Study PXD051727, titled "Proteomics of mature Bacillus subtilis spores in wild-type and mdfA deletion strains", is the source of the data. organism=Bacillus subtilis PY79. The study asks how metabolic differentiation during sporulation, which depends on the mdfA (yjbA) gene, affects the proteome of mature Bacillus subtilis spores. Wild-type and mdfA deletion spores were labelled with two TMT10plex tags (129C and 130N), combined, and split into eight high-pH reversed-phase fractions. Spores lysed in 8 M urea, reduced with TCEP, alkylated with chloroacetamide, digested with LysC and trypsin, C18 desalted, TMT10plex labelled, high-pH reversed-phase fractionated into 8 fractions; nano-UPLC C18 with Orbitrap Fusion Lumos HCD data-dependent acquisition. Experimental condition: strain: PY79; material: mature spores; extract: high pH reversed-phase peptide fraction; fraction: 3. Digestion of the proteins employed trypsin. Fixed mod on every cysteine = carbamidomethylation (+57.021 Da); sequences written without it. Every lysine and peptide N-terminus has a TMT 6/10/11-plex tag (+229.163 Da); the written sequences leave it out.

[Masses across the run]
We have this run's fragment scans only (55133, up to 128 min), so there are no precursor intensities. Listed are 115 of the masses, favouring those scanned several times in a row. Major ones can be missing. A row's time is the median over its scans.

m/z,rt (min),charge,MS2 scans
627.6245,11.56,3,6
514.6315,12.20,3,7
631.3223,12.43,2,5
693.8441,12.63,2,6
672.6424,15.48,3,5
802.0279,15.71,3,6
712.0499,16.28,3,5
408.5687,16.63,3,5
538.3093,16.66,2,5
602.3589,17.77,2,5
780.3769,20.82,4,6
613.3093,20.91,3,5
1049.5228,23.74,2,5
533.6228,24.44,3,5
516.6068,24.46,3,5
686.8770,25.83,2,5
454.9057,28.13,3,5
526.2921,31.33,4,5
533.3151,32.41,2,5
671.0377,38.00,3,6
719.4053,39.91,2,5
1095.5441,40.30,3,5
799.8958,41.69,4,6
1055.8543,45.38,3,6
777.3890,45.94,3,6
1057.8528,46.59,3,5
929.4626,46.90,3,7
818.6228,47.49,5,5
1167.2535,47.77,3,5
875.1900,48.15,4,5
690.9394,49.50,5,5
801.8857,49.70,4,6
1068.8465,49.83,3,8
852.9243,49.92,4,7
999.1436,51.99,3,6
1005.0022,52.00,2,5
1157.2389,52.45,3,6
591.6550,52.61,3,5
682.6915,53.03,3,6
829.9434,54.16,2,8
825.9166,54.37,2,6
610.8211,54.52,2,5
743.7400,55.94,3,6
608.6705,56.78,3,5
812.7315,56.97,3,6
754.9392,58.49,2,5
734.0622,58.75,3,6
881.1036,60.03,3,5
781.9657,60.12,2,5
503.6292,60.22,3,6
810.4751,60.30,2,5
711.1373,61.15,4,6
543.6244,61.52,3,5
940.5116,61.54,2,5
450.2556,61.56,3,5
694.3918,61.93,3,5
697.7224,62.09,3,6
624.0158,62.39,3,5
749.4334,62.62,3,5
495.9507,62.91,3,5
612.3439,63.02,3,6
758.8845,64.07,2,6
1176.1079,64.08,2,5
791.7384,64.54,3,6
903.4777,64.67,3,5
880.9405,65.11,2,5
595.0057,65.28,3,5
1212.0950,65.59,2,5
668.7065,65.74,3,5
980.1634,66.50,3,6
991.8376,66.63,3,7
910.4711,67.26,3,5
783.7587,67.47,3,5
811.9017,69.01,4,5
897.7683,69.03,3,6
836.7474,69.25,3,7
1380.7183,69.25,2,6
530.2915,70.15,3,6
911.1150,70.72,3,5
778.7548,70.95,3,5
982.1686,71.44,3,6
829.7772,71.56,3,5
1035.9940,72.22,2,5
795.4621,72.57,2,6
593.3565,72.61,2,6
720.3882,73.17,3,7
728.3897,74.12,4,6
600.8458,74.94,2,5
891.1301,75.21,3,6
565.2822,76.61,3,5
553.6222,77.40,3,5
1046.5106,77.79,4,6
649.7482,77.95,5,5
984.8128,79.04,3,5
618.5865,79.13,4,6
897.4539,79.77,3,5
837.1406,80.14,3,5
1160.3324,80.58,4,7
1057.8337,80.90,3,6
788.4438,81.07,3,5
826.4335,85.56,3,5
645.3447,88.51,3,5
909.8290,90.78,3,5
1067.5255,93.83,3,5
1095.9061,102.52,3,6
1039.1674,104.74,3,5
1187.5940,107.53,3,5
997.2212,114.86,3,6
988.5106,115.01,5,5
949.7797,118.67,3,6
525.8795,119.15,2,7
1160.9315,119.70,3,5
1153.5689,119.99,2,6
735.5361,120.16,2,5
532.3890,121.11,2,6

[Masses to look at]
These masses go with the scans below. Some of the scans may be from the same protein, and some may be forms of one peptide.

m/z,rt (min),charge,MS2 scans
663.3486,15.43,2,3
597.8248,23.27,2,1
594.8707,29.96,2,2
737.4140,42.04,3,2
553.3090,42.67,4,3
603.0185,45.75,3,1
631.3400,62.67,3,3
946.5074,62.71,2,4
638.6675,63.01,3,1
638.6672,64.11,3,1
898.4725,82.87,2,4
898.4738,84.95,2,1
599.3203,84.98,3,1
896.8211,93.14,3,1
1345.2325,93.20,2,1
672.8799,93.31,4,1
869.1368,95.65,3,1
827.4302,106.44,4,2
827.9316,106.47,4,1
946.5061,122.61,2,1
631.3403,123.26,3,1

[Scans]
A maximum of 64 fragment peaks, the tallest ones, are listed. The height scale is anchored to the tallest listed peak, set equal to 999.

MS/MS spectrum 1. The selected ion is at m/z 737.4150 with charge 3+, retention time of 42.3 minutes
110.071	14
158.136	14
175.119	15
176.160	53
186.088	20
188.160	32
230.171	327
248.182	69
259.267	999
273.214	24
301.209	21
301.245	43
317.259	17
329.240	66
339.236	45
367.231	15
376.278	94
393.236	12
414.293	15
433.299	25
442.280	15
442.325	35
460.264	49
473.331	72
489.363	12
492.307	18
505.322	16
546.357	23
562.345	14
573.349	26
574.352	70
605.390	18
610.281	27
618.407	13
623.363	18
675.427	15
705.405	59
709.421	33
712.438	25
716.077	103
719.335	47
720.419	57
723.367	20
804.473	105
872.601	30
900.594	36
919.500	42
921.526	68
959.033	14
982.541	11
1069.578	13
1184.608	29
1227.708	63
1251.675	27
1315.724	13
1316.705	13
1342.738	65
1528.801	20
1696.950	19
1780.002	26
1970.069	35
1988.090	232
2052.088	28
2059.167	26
Hits:
#1 HM[+15.9949]GTDYKVEIEGK (90%)
Source protein: Chaperone protein DnaK (dnaK, P17820)
Ions assigned: 376.278 [y1]; 433.299 [y2]; 562.345 [y3]; 675.427 [y4]; 804.473 [y5]; 712.438 [y8²⁺]; 1696.950 [y11]; 367.231 [b1]; 1780.002 [y12-CH4SO]; 723.367 [b5-CH4SO]; 339.236 [a1]; 716.077 [precursor-CH4SO³⁺]; 110.071 [immonium H]; 230.171 [intact tag]

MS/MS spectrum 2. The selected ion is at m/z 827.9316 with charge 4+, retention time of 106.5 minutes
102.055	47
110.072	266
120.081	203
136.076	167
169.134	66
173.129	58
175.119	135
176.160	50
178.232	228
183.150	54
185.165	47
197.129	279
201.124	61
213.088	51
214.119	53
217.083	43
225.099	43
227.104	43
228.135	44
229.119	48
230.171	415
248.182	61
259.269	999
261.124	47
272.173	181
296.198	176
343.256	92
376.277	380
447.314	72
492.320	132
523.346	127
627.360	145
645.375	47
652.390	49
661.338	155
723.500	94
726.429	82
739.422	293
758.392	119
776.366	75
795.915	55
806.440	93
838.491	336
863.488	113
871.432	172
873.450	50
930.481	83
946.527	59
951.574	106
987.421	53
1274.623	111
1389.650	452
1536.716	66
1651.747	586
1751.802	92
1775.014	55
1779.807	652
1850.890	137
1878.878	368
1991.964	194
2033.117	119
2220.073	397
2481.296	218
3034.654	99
Hits:
#1 STAGDN[+0.9840]RLGGDDFDQVIIDHLVSEFK as its M+1 isotope (90%)
Source protein: Chaperone protein DnaK (dnaK, P17820)
Ions assigned: 376.277 [y1]; 523.346 [y2]; 652.390 [y3]; 739.422 [y4]; 838.491 [y5]; 951.574 [y6]; 661.338 [b5]; 776.366 [b6]; 1274.623 [b11]; 1389.650 [b12]; 1536.716 [b13]; 1651.747 [b14]; 1779.807 [b15]; 1878.878 [b16]; 1991.964 [b17]; 2220.073 [b19]; 1751.802 [a15]; 1850.890 [a16]; 201.124 [internal ID-CO]; 217.083 [internal SE]; 228.135 [internal QV]; 229.119 [internal ID]; 102.055 [immonium E]; 110.072 [immonium H]; 120.081 [immonium F]; 230.171 [intact tag]

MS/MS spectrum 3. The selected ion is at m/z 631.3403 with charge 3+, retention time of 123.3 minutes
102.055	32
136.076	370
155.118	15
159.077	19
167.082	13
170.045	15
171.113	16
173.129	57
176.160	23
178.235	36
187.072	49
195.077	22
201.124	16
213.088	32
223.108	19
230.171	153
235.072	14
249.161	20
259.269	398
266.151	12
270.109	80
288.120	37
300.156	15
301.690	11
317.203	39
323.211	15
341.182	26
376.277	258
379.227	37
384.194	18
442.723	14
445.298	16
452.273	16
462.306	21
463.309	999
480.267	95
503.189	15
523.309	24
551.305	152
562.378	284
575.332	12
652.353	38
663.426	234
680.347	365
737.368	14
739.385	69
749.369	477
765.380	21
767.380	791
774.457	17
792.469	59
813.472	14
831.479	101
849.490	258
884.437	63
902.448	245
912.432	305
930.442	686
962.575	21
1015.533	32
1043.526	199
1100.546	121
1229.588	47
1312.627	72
Hits:
#1 SYAESYLGETVSK (99%)
Source protein: Chaperone protein DnaK (dnaK, P17820)
Ions assigned: 376.277 [y1]; 463.309 [y2]; 562.378 [y3]; 663.426 [y4]; 792.469 [y5]; 849.490 [y6]; 962.575 [y7]; 317.203 [b1]; 480.267 [b2]; 551.305 [b3]; 680.347 [b4]; 767.380 [b5]; 930.442 [b6]; 1043.526 [b7]; 1100.546 [b8]; 1229.588 [b9]; 445.298 [y2-H2O]; 323.211 [y4-H2O²⁺]; 774.457 [y5-H2O]; 831.479 [y6-H2O]; 749.369 [b5-H2O]; 912.432 [b6-H2O]; 1312.627 [b10-H2O]; 452.273 [a2]; 523.309 [a3]; 652.353 [a4]; 739.385 [a5]; 902.448 [a6]; 1015.533 [a7]; 159.077 [internal GE-CO]; 171.113 [internal LG]; 173.129 [internal TV-CO]; 187.072 [internal GE]; 201.124 [internal TV]; 270.109 [internal AES-H2O]; 288.120 [internal AES]; 300.156 [internal LGE]; 102.055 [immonium E]; 136.076 [immonium Y]; 230.171 [intact tag]

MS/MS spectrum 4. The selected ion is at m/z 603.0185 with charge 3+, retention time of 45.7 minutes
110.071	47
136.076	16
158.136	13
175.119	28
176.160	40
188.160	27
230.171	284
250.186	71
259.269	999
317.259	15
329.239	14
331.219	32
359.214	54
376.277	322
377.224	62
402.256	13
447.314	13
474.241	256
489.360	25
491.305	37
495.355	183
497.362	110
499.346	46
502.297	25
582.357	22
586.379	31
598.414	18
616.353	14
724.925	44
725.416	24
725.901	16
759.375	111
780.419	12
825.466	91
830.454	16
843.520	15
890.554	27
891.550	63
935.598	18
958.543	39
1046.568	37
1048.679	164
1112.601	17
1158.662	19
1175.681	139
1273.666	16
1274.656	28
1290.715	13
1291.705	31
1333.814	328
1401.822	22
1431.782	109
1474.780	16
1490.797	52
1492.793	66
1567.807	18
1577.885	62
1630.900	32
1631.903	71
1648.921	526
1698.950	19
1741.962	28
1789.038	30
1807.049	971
Hits:
#1 EN[+0.9840]GIDLSKDK (99%)
Source protein: Chaperone protein DnaK (dnaK, P17820)
Ions assigned: 376.277 [y1]; 491.305 [y2]; 935.598 [y4]; 1048.679 [y5]; 582.357 [y6²⁺]; 1333.814 [y8]; 724.925 [y9²⁺]; 359.214 [b1]; 474.241 [b2]; 759.375 [b5]; 1431.782 [b9]; 331.219 [a1]; 1807.049 [precursor]; 230.171 [intact tag]

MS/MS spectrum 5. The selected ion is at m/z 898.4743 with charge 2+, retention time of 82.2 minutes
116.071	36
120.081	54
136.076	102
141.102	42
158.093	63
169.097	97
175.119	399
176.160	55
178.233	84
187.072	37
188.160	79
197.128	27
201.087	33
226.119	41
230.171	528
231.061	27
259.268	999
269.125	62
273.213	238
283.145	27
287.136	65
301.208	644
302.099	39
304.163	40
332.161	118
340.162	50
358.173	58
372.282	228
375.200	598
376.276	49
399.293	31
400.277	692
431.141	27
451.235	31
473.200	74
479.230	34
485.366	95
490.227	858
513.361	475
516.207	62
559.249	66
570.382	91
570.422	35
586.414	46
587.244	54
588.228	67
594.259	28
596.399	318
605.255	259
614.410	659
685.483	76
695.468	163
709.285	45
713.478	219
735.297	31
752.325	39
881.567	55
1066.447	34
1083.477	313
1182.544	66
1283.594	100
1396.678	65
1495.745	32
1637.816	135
Hits:
#1 AVITVPAYFN[+0.9840]DAER (99%)
Source protein: Chaperone protein DnaK (dnaK, P17820)
Ions assigned: 175.119 [y1]; 304.163 [y2]; 375.200 [y3]; 490.227 [y4]; 605.255 [y5]; 752.325 [y6]; 1083.477 [y9]; 1182.544 [y10]; 1283.594 [y11]; 1396.678 [y12]; 1495.745 [y13]; 301.208 [b1]; 400.277 [b2]; 513.361 [b3]; 614.410 [b4]; 713.478 [b5]; 881.567 [b7]; 158.093 [y1-NH3]; 287.136 [y2-NH3]; 358.173 [y3-NH3]; 473.200 [y4-NH3]; 587.244 [y5-H2O]; 588.228 [y5-NH3]; 735.297 [y6-NH3]; 1066.447 [y9-NH3]; 596.399 [b4-H2O]; 695.468 [b5-H2O]; 273.213 [a1]; 372.282 [a2]; 485.366 [a3]; 586.414 [a4]; 685.483 [a5]; 141.102 [internal PA-CO]; 169.097 [internal PA]; 187.072 [internal DA]; 197.128 [internal VP]; 201.087 [internal AE]; 231.061 [internal N[+0.9840]D]; 302.099 [internal N[+0.9840]DA]; 332.161 [internal PAY]; 431.141 [internal N[+0.9840]DAE]; 479.230 [internal PAYF]; 594.259 [internal PAYFN[+0.9840]]; 709.285 [internal PAYFN[+0.9840]D]; 120.081 [immonium F]; 136.076 [immonium Y]; 230.171 [intact tag]

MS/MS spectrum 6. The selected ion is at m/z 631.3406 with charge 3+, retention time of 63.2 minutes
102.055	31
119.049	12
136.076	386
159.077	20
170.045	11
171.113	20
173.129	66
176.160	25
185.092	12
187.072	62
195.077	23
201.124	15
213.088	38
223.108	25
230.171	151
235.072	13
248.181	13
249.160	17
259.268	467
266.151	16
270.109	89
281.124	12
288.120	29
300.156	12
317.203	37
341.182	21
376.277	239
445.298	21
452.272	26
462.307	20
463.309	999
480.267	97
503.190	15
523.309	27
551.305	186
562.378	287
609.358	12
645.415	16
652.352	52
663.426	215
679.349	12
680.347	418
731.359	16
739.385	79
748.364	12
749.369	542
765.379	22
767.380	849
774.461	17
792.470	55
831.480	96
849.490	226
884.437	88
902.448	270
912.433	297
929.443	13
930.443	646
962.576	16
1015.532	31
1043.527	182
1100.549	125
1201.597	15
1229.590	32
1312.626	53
The same precursor as scan 3, but 60 min earlier. The peaks in common include scan 3's b9, y1, y2, y3, y4, y5, y6 and y7.
Hits:
#1 SYAESYLGETVSK (99%)
Source protein: Chaperone protein DnaK (dnaK, P17820)
Ions assigned: 376.277 [y1]; 463.309 [y2]; 562.378 [y3]; 663.426 [y4]; 792.470 [y5]; 849.490 [y6]; 962.576 [y7]; 317.203 [b1]; 480.267 [b2]; 551.305 [b3]; 680.347 [b4]; 767.380 [b5]; 930.443 [b6]; 1043.527 [b7]; 1100.549 [b8]; 1229.590 [b9]; 445.298 [y2-H2O]; 645.415 [y4-H2O]; 774.461 [y5-H2O]; 831.480 [y6-H2O]; 749.369 [b5-H2O]; 912.433 [b6-H2O]; 1312.626 [b10-H2O]; 452.272 [a2]; 523.309 [a3]; 652.352 [a4]; 739.385 [a5]; 902.448 [a6]; 1015.532 [a7]; 1201.597 [a9]; 159.077 [internal GE-CO]; 171.113 [internal LG]; 173.129 [internal TV-CO]; 187.072 [internal GE]; 201.124 [internal TV]; 270.109 [internal AES-H2O]; 288.120 [internal AES]; 300.156 [internal LGE]; 102.055 [immonium E]; 136.076 [immonium Y]; 230.171 [intact tag]

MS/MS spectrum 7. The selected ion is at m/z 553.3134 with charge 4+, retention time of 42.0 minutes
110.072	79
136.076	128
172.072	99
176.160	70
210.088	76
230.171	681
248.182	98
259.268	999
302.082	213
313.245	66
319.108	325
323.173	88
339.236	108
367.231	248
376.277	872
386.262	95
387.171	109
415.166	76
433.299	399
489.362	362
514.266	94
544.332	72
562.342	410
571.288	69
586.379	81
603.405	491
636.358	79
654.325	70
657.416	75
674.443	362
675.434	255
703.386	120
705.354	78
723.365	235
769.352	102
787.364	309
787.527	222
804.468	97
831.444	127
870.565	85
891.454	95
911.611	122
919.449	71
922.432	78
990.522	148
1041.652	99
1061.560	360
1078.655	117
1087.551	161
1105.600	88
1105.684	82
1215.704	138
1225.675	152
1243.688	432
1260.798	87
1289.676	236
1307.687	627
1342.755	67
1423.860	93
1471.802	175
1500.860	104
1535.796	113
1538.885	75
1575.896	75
Same neutral mass as scan 1, at another charge and at about the same time. Recurring here: that scan's b1, y1, y2, y3 and y5.
Hits:
#1 HM[+15.9949]GTDYKVEIEGK (90%)
Source protein: Chaperone protein DnaK (dnaK, P17820)
Ions assigned: 376.277 [y1]; 433.299 [y2]; 562.342 [y3]; 804.468 [y5]; 1260.798 [y7]; 1423.860 [y8]; 1538.885 [y9]; 367.231 [b1]; 514.266 [b2]; 571.288 [b3]; 787.364 [b5]; 1307.687 [b7]; 1535.796 [b9]; 544.332 [y3-H2O]; 657.416 [y4-H2O]; 654.325 [b4-H2O]; 723.365 [b5-CH4SO]; 769.352 [b5-H2O]; 1243.688 [b7-CH4SO]; 1289.676 [b7-H2O]; 1342.755 [b8-CH4SO]; 1471.802 [b9-CH4SO]; 339.236 [a1]; 586.379 [internal KVE]; 636.358 [internal DYK]; 110.072 [immonium H]; 136.076 [immonium Y]; 230.171 [intact tag]

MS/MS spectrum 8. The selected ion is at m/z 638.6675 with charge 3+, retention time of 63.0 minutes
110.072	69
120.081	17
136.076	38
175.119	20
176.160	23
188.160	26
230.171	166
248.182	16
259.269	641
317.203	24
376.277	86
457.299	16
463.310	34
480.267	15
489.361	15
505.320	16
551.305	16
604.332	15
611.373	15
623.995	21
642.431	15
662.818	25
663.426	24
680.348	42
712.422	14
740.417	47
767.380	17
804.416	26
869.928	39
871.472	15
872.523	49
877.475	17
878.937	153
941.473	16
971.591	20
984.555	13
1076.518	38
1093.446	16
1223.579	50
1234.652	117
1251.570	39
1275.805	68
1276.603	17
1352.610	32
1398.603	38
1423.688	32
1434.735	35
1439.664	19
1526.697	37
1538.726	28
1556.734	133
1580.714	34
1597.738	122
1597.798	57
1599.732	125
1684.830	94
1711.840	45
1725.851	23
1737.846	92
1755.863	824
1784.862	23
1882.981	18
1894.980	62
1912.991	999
Hits:
#1 SYAESYLGETVSK + a sodium ion in place of a proton (+21.982 Da) (site open) (40%)
#2 something unlisted (60%)
Source protein: Chaperone protein DnaK (dnaK, P17820), if the peptide is right
Ions assigned: 376.277 [y1]; 463.310 [y2]; 663.426 [y4]; 871.472 [y6]; 984.555 [y7]; 1234.652 [y9]; 1434.735 [y11]; 1597.798 [y12]; 317.203 [b1]; 480.267 [b2]; 551.305 [b3]; 680.348 [b4]; 767.380 [b5]; 1251.570 [b9]; 1538.726 [b12]; 1223.579 [a9]; 136.076 [immonium Y]; 230.171 [intact tag]

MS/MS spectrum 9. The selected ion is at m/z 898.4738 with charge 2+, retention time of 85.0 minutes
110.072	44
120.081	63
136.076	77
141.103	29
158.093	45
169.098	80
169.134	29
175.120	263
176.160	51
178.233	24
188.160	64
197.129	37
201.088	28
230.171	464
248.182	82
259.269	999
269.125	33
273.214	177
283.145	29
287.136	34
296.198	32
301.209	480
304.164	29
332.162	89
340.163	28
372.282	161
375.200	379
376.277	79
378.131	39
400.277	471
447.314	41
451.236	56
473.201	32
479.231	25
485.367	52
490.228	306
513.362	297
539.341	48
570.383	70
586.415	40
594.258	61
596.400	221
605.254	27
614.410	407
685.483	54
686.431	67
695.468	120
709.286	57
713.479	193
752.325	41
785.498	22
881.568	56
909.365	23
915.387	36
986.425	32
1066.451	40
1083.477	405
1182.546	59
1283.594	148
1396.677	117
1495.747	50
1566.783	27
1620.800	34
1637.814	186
The same precursor as scan 5, but 3 min later. Shared peaks include scan 5's y4, y5, y6, y9, y10, y11, y12 and y13.
Hits:
#1 AVITVPAYFN[+0.9840]DAER (99%)
Source protein: Chaperone protein DnaK (dnaK, P17820)
Ions assigned: 175.120 [y1]; 304.164 [y2]; 375.200 [y3]; 490.228 [y4]; 605.254 [y5]; 752.325 [y6]; 915.387 [y7]; 986.425 [y8]; 1083.477 [y9]; 1182.546 [y10]; 1283.594 [y11]; 1396.677 [y12]; 1495.747 [y13]; 301.209 [b1]; 400.277 [b2]; 513.362 [b3]; 614.410 [b4]; 713.479 [b5]; 881.568 [b7]; 158.093 [y1-NH3]; 287.136 [y2-NH3]; 473.201 [y4-NH3]; 1066.451 [y9-NH3]; 596.400 [b4-H2O]; 695.468 [b5-H2O]; 273.214 [a1]; 372.282 [a2]; 485.367 [a3]; 586.415 [a4]; 685.483 [a5]; 141.103 [internal PA-CO]; 169.098 [internal PA]; 169.134 [internal VP-CO]; 197.129 [internal VP]; 201.088 [internal AE]; 332.162 [internal PAY]; 378.131 [internal FN[+0.9840]D]; 479.231 [internal PAYF]; 594.258 [internal PAYFN[+0.9840]]; 709.286 [internal PAYFN[+0.9840]D]; 120.081 [immonium F]; 136.076 [immonium Y]; 230.171 [intact tag]

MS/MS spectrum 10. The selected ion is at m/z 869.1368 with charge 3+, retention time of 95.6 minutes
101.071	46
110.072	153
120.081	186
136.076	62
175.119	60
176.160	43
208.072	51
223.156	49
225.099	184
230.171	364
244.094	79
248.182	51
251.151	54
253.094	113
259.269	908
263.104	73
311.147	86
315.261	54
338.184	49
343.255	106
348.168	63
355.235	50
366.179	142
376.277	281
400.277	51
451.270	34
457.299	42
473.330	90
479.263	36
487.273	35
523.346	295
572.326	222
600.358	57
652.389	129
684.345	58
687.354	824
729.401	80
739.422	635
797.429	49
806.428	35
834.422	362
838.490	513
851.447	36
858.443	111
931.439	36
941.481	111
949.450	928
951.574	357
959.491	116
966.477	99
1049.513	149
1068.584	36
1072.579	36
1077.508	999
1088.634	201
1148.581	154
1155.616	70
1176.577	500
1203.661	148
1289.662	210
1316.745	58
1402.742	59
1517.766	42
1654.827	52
Hits:
#1 LGGDDFDQVIIDHLVSEFK (99%)
Source protein: Chaperone protein DnaK (dnaK, P17820)
Ions assigned: 376.277 [y1]; 523.346 [y2]; 652.389 [y3]; 739.422 [y4]; 838.490 [y5]; 951.574 [y6]; 1088.634 [y7]; 1203.661 [y8]; 1316.745 [y9]; 343.255 [b1]; 400.277 [b2]; 457.299 [b3]; 572.326 [b4]; 687.354 [b5]; 834.422 [b6]; 949.450 [b7]; 1077.508 [b8]; 1176.577 [b9]; 1289.662 [b10]; 1402.742 [b11]; 1517.766 [b12]; 1654.827 [b13]; 931.439 [b7-H2O]; 315.261 [a1]; 806.428 [a6]; 1049.513 [a8]; 1148.581 [a9]; 223.156 [internal HL-CO]; 225.099 [internal DH-CO]; 244.094 [internal DQ]; 251.151 [internal HL]; 253.094 [internal DH]; 263.104 [internal DF]; 366.179 [internal IDH]; 479.263 [internal IIDH]; 101.071 [immonium Q]; 110.072 [immonium H]; 120.081 [immonium F]; 230.171 [intact tag]

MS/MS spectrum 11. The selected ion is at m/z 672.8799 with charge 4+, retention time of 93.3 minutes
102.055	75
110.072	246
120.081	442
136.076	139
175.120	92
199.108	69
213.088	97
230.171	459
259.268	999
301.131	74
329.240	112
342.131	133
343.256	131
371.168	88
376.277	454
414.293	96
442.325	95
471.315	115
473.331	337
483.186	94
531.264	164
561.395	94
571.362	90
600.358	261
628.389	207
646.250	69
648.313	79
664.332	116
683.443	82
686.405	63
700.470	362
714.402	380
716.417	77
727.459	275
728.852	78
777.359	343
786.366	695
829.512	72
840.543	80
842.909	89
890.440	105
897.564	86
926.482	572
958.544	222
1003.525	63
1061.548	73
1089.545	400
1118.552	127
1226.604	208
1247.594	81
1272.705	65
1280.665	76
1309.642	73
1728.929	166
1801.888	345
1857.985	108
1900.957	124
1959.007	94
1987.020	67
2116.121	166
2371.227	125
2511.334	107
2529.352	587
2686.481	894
Hits:
#1 VIGIDLGTTNSCVAVLEGGEPK as its M+1 isotope (85%)
#2 VIGIDLGTTN[+0.9840]SCVAVLEGGEPK (5%)
The 1 Da shift has two readings: isotope or deamidation.
Source protein: Chaperone protein DnaK (dnaK, P17820)
Ions assigned, taking the likeliest candidate: 376.277 [y1]; 473.331 [y2]; 716.417 [y5]; 958.544 [y7]; 329.240 [b1]; 442.325 [b2]; 727.459 [b5]; 840.543 [b6]; 897.564 [b7]; 102.055 [immonium E]; 230.171 [intact tag]

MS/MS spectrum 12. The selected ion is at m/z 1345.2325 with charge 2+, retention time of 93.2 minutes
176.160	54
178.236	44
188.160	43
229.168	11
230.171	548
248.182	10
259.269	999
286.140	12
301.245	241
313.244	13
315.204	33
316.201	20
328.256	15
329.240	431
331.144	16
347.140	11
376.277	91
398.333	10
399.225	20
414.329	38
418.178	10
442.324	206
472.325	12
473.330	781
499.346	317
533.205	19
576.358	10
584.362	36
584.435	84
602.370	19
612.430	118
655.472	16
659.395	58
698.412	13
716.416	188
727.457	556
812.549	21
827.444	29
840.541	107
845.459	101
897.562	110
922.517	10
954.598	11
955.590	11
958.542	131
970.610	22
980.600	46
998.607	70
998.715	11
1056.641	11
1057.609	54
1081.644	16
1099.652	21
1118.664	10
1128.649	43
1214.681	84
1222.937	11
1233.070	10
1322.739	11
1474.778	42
Hits:
#1 VIGIDLGTTN[+0.9840]SCVAVLEGGEPK as its M+1 isotope (90%)
Source protein: Chaperone protein DnaK (dnaK, P17820)
Ions assigned: 376.277 [y1]; 473.330 [y2]; 602.370 [y3]; 659.395 [y4]; 716.416 [y5]; 845.459 [y6]; 958.542 [y7]; 1057.609 [y8]; 1128.649 [y9]; 1474.778 [y12]; 329.240 [b1]; 442.324 [b2]; 499.346 [b3]; 612.430 [b4]; 727.457 [b5]; 840.541 [b6]; 897.562 [b7]; 998.607 [b8]; 1099.652 [b9]; 1214.681 [b10]; 584.362 [y3-H2O]; 698.412 [y5-H2O]; 827.444 [y6-H2O]; 980.600 [b8-H2O]; 1081.644 [b9-H2O]; 301.245 [a1]; 414.329 [a2]; 584.435 [a4]; 812.549 [a6]; 970.610 [a8]; 286.140 [internal GID]; 331.144 [internal CVA]; 347.140 [internal SCV]; 399.225 [internal IGID]; 418.178 [internal SCVA]; 230.171 [intact tag]

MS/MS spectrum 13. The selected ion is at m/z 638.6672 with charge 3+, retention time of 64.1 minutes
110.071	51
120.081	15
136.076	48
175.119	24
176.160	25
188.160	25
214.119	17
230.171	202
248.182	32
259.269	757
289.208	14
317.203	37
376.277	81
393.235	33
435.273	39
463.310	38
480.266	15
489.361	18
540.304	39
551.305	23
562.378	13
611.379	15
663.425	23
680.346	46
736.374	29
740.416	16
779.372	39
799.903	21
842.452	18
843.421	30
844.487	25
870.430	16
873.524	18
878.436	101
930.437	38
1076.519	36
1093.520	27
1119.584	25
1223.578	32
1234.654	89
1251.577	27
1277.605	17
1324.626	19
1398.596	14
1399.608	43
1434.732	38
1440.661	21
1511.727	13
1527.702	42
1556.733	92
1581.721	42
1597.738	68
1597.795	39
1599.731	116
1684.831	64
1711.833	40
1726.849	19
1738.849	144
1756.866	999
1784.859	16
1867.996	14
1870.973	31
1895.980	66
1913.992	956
Hits:
#1 SYAESYLGETVSK plus a sodium ion in place of a proton (+21.982 Da), site not determined (40%)
#2 something unlisted (60%)
Source protein: Chaperone protein DnaK (dnaK, P17820), if the peptide is right
Ions assigned: 376.277 [y1]; 463.310 [y2]; 562.378 [y3]; 663.425 [y4]; 1234.654 [y9]; 1434.732 [y11]; 1597.795 [y12]; 317.203 [b1]; 480.266 [b2]; 551.305 [b3]; 680.346 [b4]; 930.437 [b6]; 1251.577 [b9]; 289.208 [a1]; 1223.578 [a9]; 1913.992 [precursor]; 136.076 [immonium Y]; 230.171 [intact tag]

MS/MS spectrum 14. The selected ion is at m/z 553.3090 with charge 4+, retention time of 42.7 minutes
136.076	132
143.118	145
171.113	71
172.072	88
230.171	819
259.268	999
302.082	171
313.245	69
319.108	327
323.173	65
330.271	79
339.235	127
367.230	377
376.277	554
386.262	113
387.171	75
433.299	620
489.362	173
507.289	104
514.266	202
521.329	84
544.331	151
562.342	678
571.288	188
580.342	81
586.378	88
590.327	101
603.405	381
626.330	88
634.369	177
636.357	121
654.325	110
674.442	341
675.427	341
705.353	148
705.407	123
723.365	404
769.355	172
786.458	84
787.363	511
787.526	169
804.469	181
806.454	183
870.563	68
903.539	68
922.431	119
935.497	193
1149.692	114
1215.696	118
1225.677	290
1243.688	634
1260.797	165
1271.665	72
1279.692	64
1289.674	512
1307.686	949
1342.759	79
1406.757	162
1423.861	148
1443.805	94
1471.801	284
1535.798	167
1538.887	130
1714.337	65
The same neutral mass as scan 1, in a different charge state and at about the same time. Shared peaks include that scan's b1, y1, y2, y3, y4 and y5.
Hits:
#1 HM[+15.9949]GTDYKVEIEGK (99%)
Source protein: Chaperone protein DnaK (dnaK, P17820)
Ions assigned: 376.277 [y1]; 433.299 [y2]; 562.342 [y3]; 675.427 [y4]; 804.469 [y5]; 903.539 [y6]; 1260.797 [y7]; 1423.861 [y8]; 1538.887 [y9]; 367.230 [b1]; 514.266 [b2]; 571.288 [b3]; 787.363 [b5]; 1307.686 [b7]; 1406.757 [b8]; 1535.798 [b9]; 544.331 [y3-H2O]; 786.458 [y5-H2O]; 507.289 [b3-CH4SO]; 654.325 [b4-H2O]; 723.365 [b5-CH4SO]; 769.355 [b5-H2O]; 1243.688 [b7-CH4SO]; 1289.674 [b7-H2O]; 1342.759 [b8-CH4SO]; 1471.801 [b9-CH4SO]; 339.235 [a1]; 1279.692 [a7]; 521.329 [internal YK]; 586.378 [internal KVE]; 636.357 [internal DYK]; 136.076 [immonium Y]; 230.171 [intact tag]

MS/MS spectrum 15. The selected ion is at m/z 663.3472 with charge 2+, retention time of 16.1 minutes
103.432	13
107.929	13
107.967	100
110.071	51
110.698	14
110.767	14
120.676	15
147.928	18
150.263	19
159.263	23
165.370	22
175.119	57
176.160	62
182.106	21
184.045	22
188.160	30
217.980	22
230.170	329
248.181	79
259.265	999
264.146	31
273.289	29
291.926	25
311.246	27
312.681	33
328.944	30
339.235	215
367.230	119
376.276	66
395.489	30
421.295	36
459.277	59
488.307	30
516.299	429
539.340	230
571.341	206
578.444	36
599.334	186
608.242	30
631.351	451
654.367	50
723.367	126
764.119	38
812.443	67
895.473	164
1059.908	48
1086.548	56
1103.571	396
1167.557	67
Against scan 14, the neutral mass is about 884.53 Da lighter. Shared peaks include that scan's b1 and y1. Moved by the same mass: scan 14's y8 to 539.340 (y2 here), y9 to 654.367 (y3 here).
Hits:
#1 HM[+15.9949]GTDYK (98%)
Source protein: Chaperone protein DnaK (dnaK, P17820)
Ions assigned: 376.276 [y1]; 539.340 [y2]; 654.367 [y3]; 812.443 [y5]; 367.230 [b1]; 895.473 [y6-CH4SO]; 723.367 [b5-CH4SO]; 339.235 [a1]; 631.351 [precursor-CH4SO²⁺]; 110.071 [immonium H]; 230.170 [intact tag]

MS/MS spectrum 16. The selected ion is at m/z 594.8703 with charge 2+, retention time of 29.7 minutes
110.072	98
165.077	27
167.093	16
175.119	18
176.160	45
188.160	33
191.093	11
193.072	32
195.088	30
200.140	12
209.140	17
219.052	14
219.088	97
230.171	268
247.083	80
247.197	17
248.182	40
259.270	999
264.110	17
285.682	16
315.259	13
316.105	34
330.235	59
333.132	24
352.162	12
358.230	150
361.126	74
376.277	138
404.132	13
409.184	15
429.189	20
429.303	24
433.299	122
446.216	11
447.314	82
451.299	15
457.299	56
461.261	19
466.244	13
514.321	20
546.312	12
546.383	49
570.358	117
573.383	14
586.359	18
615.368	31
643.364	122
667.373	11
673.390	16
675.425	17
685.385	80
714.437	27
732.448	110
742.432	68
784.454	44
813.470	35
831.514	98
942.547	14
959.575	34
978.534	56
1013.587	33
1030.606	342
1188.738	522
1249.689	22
Hits:
#1 QVGEVAK (99%)
Source protein: Chaperone protein DnaK (dnaK, P17820)
Ions assigned: 376.277 [y1]; 447.314 [y2]; 546.383 [y3]; 675.425 [y4]; 732.448 [y5]; 831.514 [y6]; 358.230 [b1]; 457.299 [b2]; 514.321 [b3]; 643.364 [b4]; 742.432 [b5]; 813.470 [b6]; 714.437 [y5-H2O]; 330.235 [a1]; 429.303 [a2]; 615.368 [a4]; 586.359 [precursor-NH3²⁺]; 1188.738 [precursor]; 230.171 [intact tag]

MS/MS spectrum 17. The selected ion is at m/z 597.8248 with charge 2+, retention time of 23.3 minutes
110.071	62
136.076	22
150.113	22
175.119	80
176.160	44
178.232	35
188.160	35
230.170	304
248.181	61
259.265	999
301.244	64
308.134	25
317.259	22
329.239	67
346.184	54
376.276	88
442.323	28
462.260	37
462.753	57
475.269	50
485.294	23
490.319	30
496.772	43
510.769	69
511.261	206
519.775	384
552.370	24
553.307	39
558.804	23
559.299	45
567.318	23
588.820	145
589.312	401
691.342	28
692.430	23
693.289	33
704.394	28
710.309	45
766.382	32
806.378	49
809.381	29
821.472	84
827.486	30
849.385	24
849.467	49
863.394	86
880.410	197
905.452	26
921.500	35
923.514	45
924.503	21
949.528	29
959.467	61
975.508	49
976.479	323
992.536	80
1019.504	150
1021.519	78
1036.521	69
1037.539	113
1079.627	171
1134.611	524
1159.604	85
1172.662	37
Hits: not identified

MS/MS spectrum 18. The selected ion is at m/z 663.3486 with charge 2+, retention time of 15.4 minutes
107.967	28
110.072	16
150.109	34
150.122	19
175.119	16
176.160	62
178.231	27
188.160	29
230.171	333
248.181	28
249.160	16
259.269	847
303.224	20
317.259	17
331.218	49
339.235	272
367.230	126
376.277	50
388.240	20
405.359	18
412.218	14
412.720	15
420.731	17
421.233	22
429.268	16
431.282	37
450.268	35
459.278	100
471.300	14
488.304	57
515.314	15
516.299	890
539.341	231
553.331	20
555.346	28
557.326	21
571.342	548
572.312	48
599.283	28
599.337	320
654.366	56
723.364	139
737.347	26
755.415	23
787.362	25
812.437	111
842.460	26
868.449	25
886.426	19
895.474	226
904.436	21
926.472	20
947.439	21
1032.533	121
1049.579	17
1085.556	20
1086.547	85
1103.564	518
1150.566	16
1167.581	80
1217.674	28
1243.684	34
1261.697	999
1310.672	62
Same precursor as scan 15. Shared peaks include scan 15's b1, y1, y2, y3 and y5.
Hits:
#1 HM[+15.9949]GTDYK (90%)
Source protein: Chaperone protein DnaK (dnaK, P17820)
Ions assigned: 376.277 [y1]; 539.341 [y2]; 654.366 [y3]; 755.415 [y4]; 812.437 [y5]; 367.230 [b1]; 787.362 [b5]; 895.474 [y6-CH4SO]; 450.268 [b2-CH4SO]; 723.364 [b5-CH4SO]; 886.426 [b6-CH4SO]; 339.235 [a1]; 110.072 [immonium H]; 230.171 [intact tag]

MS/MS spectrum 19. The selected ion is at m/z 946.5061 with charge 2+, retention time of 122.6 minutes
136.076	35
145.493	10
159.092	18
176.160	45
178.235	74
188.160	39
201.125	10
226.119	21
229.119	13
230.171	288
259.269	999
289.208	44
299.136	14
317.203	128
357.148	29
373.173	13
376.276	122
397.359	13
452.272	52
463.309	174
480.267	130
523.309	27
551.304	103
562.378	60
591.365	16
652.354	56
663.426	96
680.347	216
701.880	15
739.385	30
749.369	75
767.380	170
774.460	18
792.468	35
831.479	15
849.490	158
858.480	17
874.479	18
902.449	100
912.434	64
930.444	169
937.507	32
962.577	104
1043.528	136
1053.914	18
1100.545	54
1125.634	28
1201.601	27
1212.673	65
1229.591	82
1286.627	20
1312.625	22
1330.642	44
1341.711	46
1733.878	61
The same neutral mass as scan 3, in a different charge state. Recurring here: scan 3's b9, y1, y2, y3, y4, y5, y6 and y7.
Hits:
#1 SYAESYLGETVSK (99%)
Source protein: Chaperone protein DnaK (dnaK, P17820)
Ions assigned: 376.276 [y1]; 463.309 [y2]; 562.378 [y3]; 663.426 [y4]; 792.468 [y5]; 849.490 [y6]; 962.577 [y7]; 1125.634 [y8]; 1212.673 [y9]; 1341.711 [y10]; 317.203 [b1]; 480.267 [b2]; 551.304 [b3]; 680.347 [b4]; 767.380 [b5]; 930.444 [b6]; 1043.528 [b7]; 1100.545 [b8]; 1229.591 [b9]; 1330.642 [b10]; 774.460 [y5-H2O]; 831.479 [y6-H2O]; 749.369 [b5-H2O]; 912.434 [b6-H2O]; 1312.625 [b10-H2O]; 289.208 [a1]; 452.272 [a2]; 523.309 [a3]; 652.354 [a4]; 739.385 [a5]; 902.449 [a6]; 1201.601 [a9]; 937.507 [precursor-H2O²⁺]; 201.125 [internal TV]; 136.076 [immonium Y]; 230.171 [intact tag]

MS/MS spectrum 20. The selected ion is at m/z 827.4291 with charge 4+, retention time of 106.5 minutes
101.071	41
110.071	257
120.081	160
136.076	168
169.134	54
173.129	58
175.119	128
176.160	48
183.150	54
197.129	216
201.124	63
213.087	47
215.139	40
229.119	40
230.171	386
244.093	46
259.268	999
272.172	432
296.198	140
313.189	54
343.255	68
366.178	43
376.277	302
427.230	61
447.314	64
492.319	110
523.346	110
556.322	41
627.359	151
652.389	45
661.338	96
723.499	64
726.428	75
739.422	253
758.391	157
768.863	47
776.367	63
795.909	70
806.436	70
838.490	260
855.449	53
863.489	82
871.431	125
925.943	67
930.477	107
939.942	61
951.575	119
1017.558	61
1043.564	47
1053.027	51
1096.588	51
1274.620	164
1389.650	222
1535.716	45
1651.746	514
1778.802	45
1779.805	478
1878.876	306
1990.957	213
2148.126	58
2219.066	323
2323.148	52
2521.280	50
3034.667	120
Against scan 10, the neutral mass is about 701.30 Da heavier. The peaks in common include that scan's y1, y2, y3, y4, y5 and y6. Moved by the same mass: that scan's b10 to 1990.957 (b17 here).
Hits:
#1 STAGDNRLGGDDFDQVIIDHLVSEFK (90%)
Source protein: Chaperone protein DnaK (dnaK, P17820)
Ions assigned: 376.277 [y1]; 523.346 [y2]; 652.389 [y3]; 739.422 [y4]; 838.490 [y5]; 951.575 [y6]; 661.338 [b5]; 1990.957 [b17]; 244.093 [internal AGD]; 366.178 [internal IDH]; 101.071 [immonium Q]; 110.071 [immonium H]; 120.081 [immonium F]; 230.171 [intact tag]

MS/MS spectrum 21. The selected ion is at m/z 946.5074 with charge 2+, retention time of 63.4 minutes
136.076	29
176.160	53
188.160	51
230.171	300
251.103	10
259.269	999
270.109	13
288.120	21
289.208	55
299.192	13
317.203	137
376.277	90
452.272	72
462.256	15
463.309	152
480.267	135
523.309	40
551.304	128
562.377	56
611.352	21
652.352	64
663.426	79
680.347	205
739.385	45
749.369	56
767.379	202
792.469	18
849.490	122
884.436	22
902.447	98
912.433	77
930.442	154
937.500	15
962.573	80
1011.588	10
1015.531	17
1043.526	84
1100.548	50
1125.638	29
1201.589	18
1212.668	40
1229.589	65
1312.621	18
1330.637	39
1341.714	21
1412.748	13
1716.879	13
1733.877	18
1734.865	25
Same neutral mass as scan 6, at another charge and at about the same time. Recurring here: that scan's b9, y1, y2, y3, y4, y5, y6 and y7.
Hits:
#1 SYAESYLGETVSK (99%)
Source protein: Chaperone protein DnaK (dnaK, P17820)
Ions assigned: 376.277 [y1]; 463.309 [y2]; 562.377 [y3]; 663.426 [y4]; 792.469 [y5]; 849.490 [y6]; 962.573 [y7]; 1125.638 [y8]; 1212.668 [y9]; 1341.714 [y10]; 1412.748 [y11]; 317.203 [b1]; 480.267 [b2]; 551.304 [b3]; 680.347 [b4]; 767.379 [b5]; 930.442 [b6]; 1043.526 [b7]; 1100.548 [b8]; 1229.589 [b9]; 1330.637 [b10]; 462.256 [b2-H2O]; 749.369 [b5-H2O]; 912.433 [b6-H2O]; 1312.621 [b10-H2O]; 289.208 [a1]; 452.272 [a2]; 523.309 [a3]; 652.352 [a4]; 739.385 [a5]; 902.447 [a6]; 1015.531 [a7]; 1201.589 [a9]; 937.500 [precursor-H2O²⁺]; 251.103 [internal SY]; 270.109 [internal AES-H2O]; 288.120 [internal AES]; 136.076 [immonium Y]; 230.171 [intact tag]

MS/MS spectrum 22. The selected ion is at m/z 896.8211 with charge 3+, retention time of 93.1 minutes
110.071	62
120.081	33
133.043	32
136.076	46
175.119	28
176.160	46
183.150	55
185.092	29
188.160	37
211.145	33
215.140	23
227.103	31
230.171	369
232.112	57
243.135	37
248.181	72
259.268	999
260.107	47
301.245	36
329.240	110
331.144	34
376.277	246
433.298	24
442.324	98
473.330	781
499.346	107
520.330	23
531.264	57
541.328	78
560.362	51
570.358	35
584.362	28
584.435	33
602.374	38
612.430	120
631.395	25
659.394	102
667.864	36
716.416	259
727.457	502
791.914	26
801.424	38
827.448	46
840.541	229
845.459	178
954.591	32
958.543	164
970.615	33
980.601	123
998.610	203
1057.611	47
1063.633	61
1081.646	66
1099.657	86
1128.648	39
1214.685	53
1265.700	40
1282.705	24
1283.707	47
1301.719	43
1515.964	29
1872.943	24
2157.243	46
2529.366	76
Hits:
#1 VIGIDLGTTN[+0.9840]SCVAVLEGGEPK (99%)
Source protein: Chaperone protein DnaK (dnaK, P17820)
Ions assigned: 376.277 [y1]; 473.330 [y2]; 602.374 [y3]; 659.394 [y4]; 716.416 [y5]; 845.459 [y6]; 958.543 [y7]; 1057.611 [y8]; 1128.648 [y9]; 329.240 [b1]; 442.324 [b2]; 499.346 [b3]; 612.430 [b4]; 727.457 [b5]; 840.541 [b6]; 998.610 [b8]; 1099.657 [b9]; 1214.685 [b10]; 1301.719 [b11]; 584.362 [y3-H2O]; 827.448 [y6-H2O]; 980.601 [b8-H2O]; 1081.646 [b9-H2O]; 1283.707 [b11-H2O]; 301.245 [a1]; 584.435 [a4]; 970.615 [a8]; 215.140 [internal LE-CO]; 227.103 [internal EP]; 232.112 [internal CV-CO]; 243.135 [internal LE]; 260.107 [internal CV]; 331.144 [internal CVA]; 133.043 [immonium C(cam)]; 230.171 [intact tag]

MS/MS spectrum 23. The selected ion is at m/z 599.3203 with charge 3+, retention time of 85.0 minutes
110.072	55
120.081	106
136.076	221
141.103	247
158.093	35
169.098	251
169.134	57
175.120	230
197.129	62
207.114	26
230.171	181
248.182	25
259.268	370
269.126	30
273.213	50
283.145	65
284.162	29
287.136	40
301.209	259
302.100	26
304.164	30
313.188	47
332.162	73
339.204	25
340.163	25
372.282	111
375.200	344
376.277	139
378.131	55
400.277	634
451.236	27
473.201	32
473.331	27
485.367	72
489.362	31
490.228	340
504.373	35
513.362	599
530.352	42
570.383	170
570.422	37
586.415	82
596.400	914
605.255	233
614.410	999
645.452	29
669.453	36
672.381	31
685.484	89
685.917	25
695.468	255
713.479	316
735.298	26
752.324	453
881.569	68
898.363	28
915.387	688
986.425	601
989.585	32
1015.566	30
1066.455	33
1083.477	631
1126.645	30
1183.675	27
The same neutral mass as scan 5, in a different charge state, but 3 min later. Recurring here: scan 5's b7, y1, y2, y3, y4, y5, y6 and y9.
Hits:
#1 AVITVPAYFN[+0.9840]DAER (99%)
Source protein: Chaperone protein DnaK (dnaK, P17820)
Ions assigned: 175.120 [y1]; 304.164 [y2]; 375.200 [y3]; 490.228 [y4]; 605.255 [y5]; 752.324 [y6]; 915.387 [y7]; 986.425 [y8]; 1083.477 [y9]; 301.209 [b1]; 400.277 [b2]; 513.362 [b3]; 614.410 [b4]; 713.479 [b5]; 881.569 [b7]; 158.093 [y1-NH3]; 287.136 [y2-NH3]; 473.201 [y4-NH3]; 735.298 [y6-NH3]; 898.363 [y7-NH3]; 1066.455 [y9-NH3]; 596.400 [b4-H2O]; 695.468 [b5-H2O]; 273.213 [a1]; 372.282 [a2]; 485.367 [a3]; 586.415 [a4]; 685.484 [a5]; 141.103 [internal PA-CO]; 169.098 [internal PA]; 169.134 [internal VP-CO]; 197.129 [internal VP]; 302.100 [internal N[+0.9840]DA]; 332.162 [internal PAY]; 378.131 [internal FN[+0.9840]D]; 120.081 [immonium F]; 136.076 [immonium Y]; 230.171 [intact tag]

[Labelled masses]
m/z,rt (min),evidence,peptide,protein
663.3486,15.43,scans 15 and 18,HM[+15.9949]GTDYK,dnaK
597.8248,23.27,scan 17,unknown,-
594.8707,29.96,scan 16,QVGEVAK,dnaK
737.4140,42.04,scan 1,HM[+15.9949]GTDYKVEIEGK,dnaK
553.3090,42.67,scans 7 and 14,HM[+15.9949]GTDYKVEIEGK,dnaK
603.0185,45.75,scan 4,EN[+0.9840]GIDLSKDK,dnaK
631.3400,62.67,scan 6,SYAESYLGETVSK,dnaK
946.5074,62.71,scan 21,SYAESYLGETVSK,dnaK
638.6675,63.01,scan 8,SYAESYLGETVSK with a sodium ion in place of a proton (+21.982 Da) (unlocalised) (only a guess),"dnaK, if the peptide is right"
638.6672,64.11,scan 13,SYAESYLGETVSK with a sodium ion in place of a proton (+21.982 Da); the site is not settled (only a guess),"dnaK, if the peptide is right"
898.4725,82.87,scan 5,AVITVPAYFN[+0.9840]DAER,dnaK
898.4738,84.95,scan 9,AVITVPAYFN[+0.9840]DAER,dnaK
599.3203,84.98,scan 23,AVITVPAYFN[+0.9840]DAER,dnaK
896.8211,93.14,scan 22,VIGIDLGTTN[+0.9840]SCVAVLEGGEPK,dnaK
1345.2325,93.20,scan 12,VIGIDLGTTN[+0.9840]SCVAVLEGGEPK as its M+1 isotope,dnaK
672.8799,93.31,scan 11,VIGIDLGTTNSCVAVLEGGEPK as its M+1 isotope,dnaK
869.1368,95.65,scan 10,LGGDDFDQVIIDHLVSEFK,dnaK
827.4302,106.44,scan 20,STAGDNRLGGDDFDQVIIDHLVSEFK,dnaK
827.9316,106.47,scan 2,STAGDN[+0.9840]RLGGDDFDQVIIDHLVSEFK as its M+1 isotope,dnaK
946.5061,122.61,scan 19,SYAESYLGETVSK,dnaK
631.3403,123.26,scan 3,SYAESYLGETVSK,dnaK

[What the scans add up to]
- Scans 1, 2, 3, 4, 5, 6, 7, 9, 10, 11, 12, 14, 15, 16, 18, 19, 20, 21, 22 and 23: 9 peptides of Chaperone protein DnaK (dnaK, P17820). These scans cover residues 4-25, 48-54, 70-82, 99-125, 190-215 and 217-226 of its 611 residues. Scans 8 and 13 may belong here too.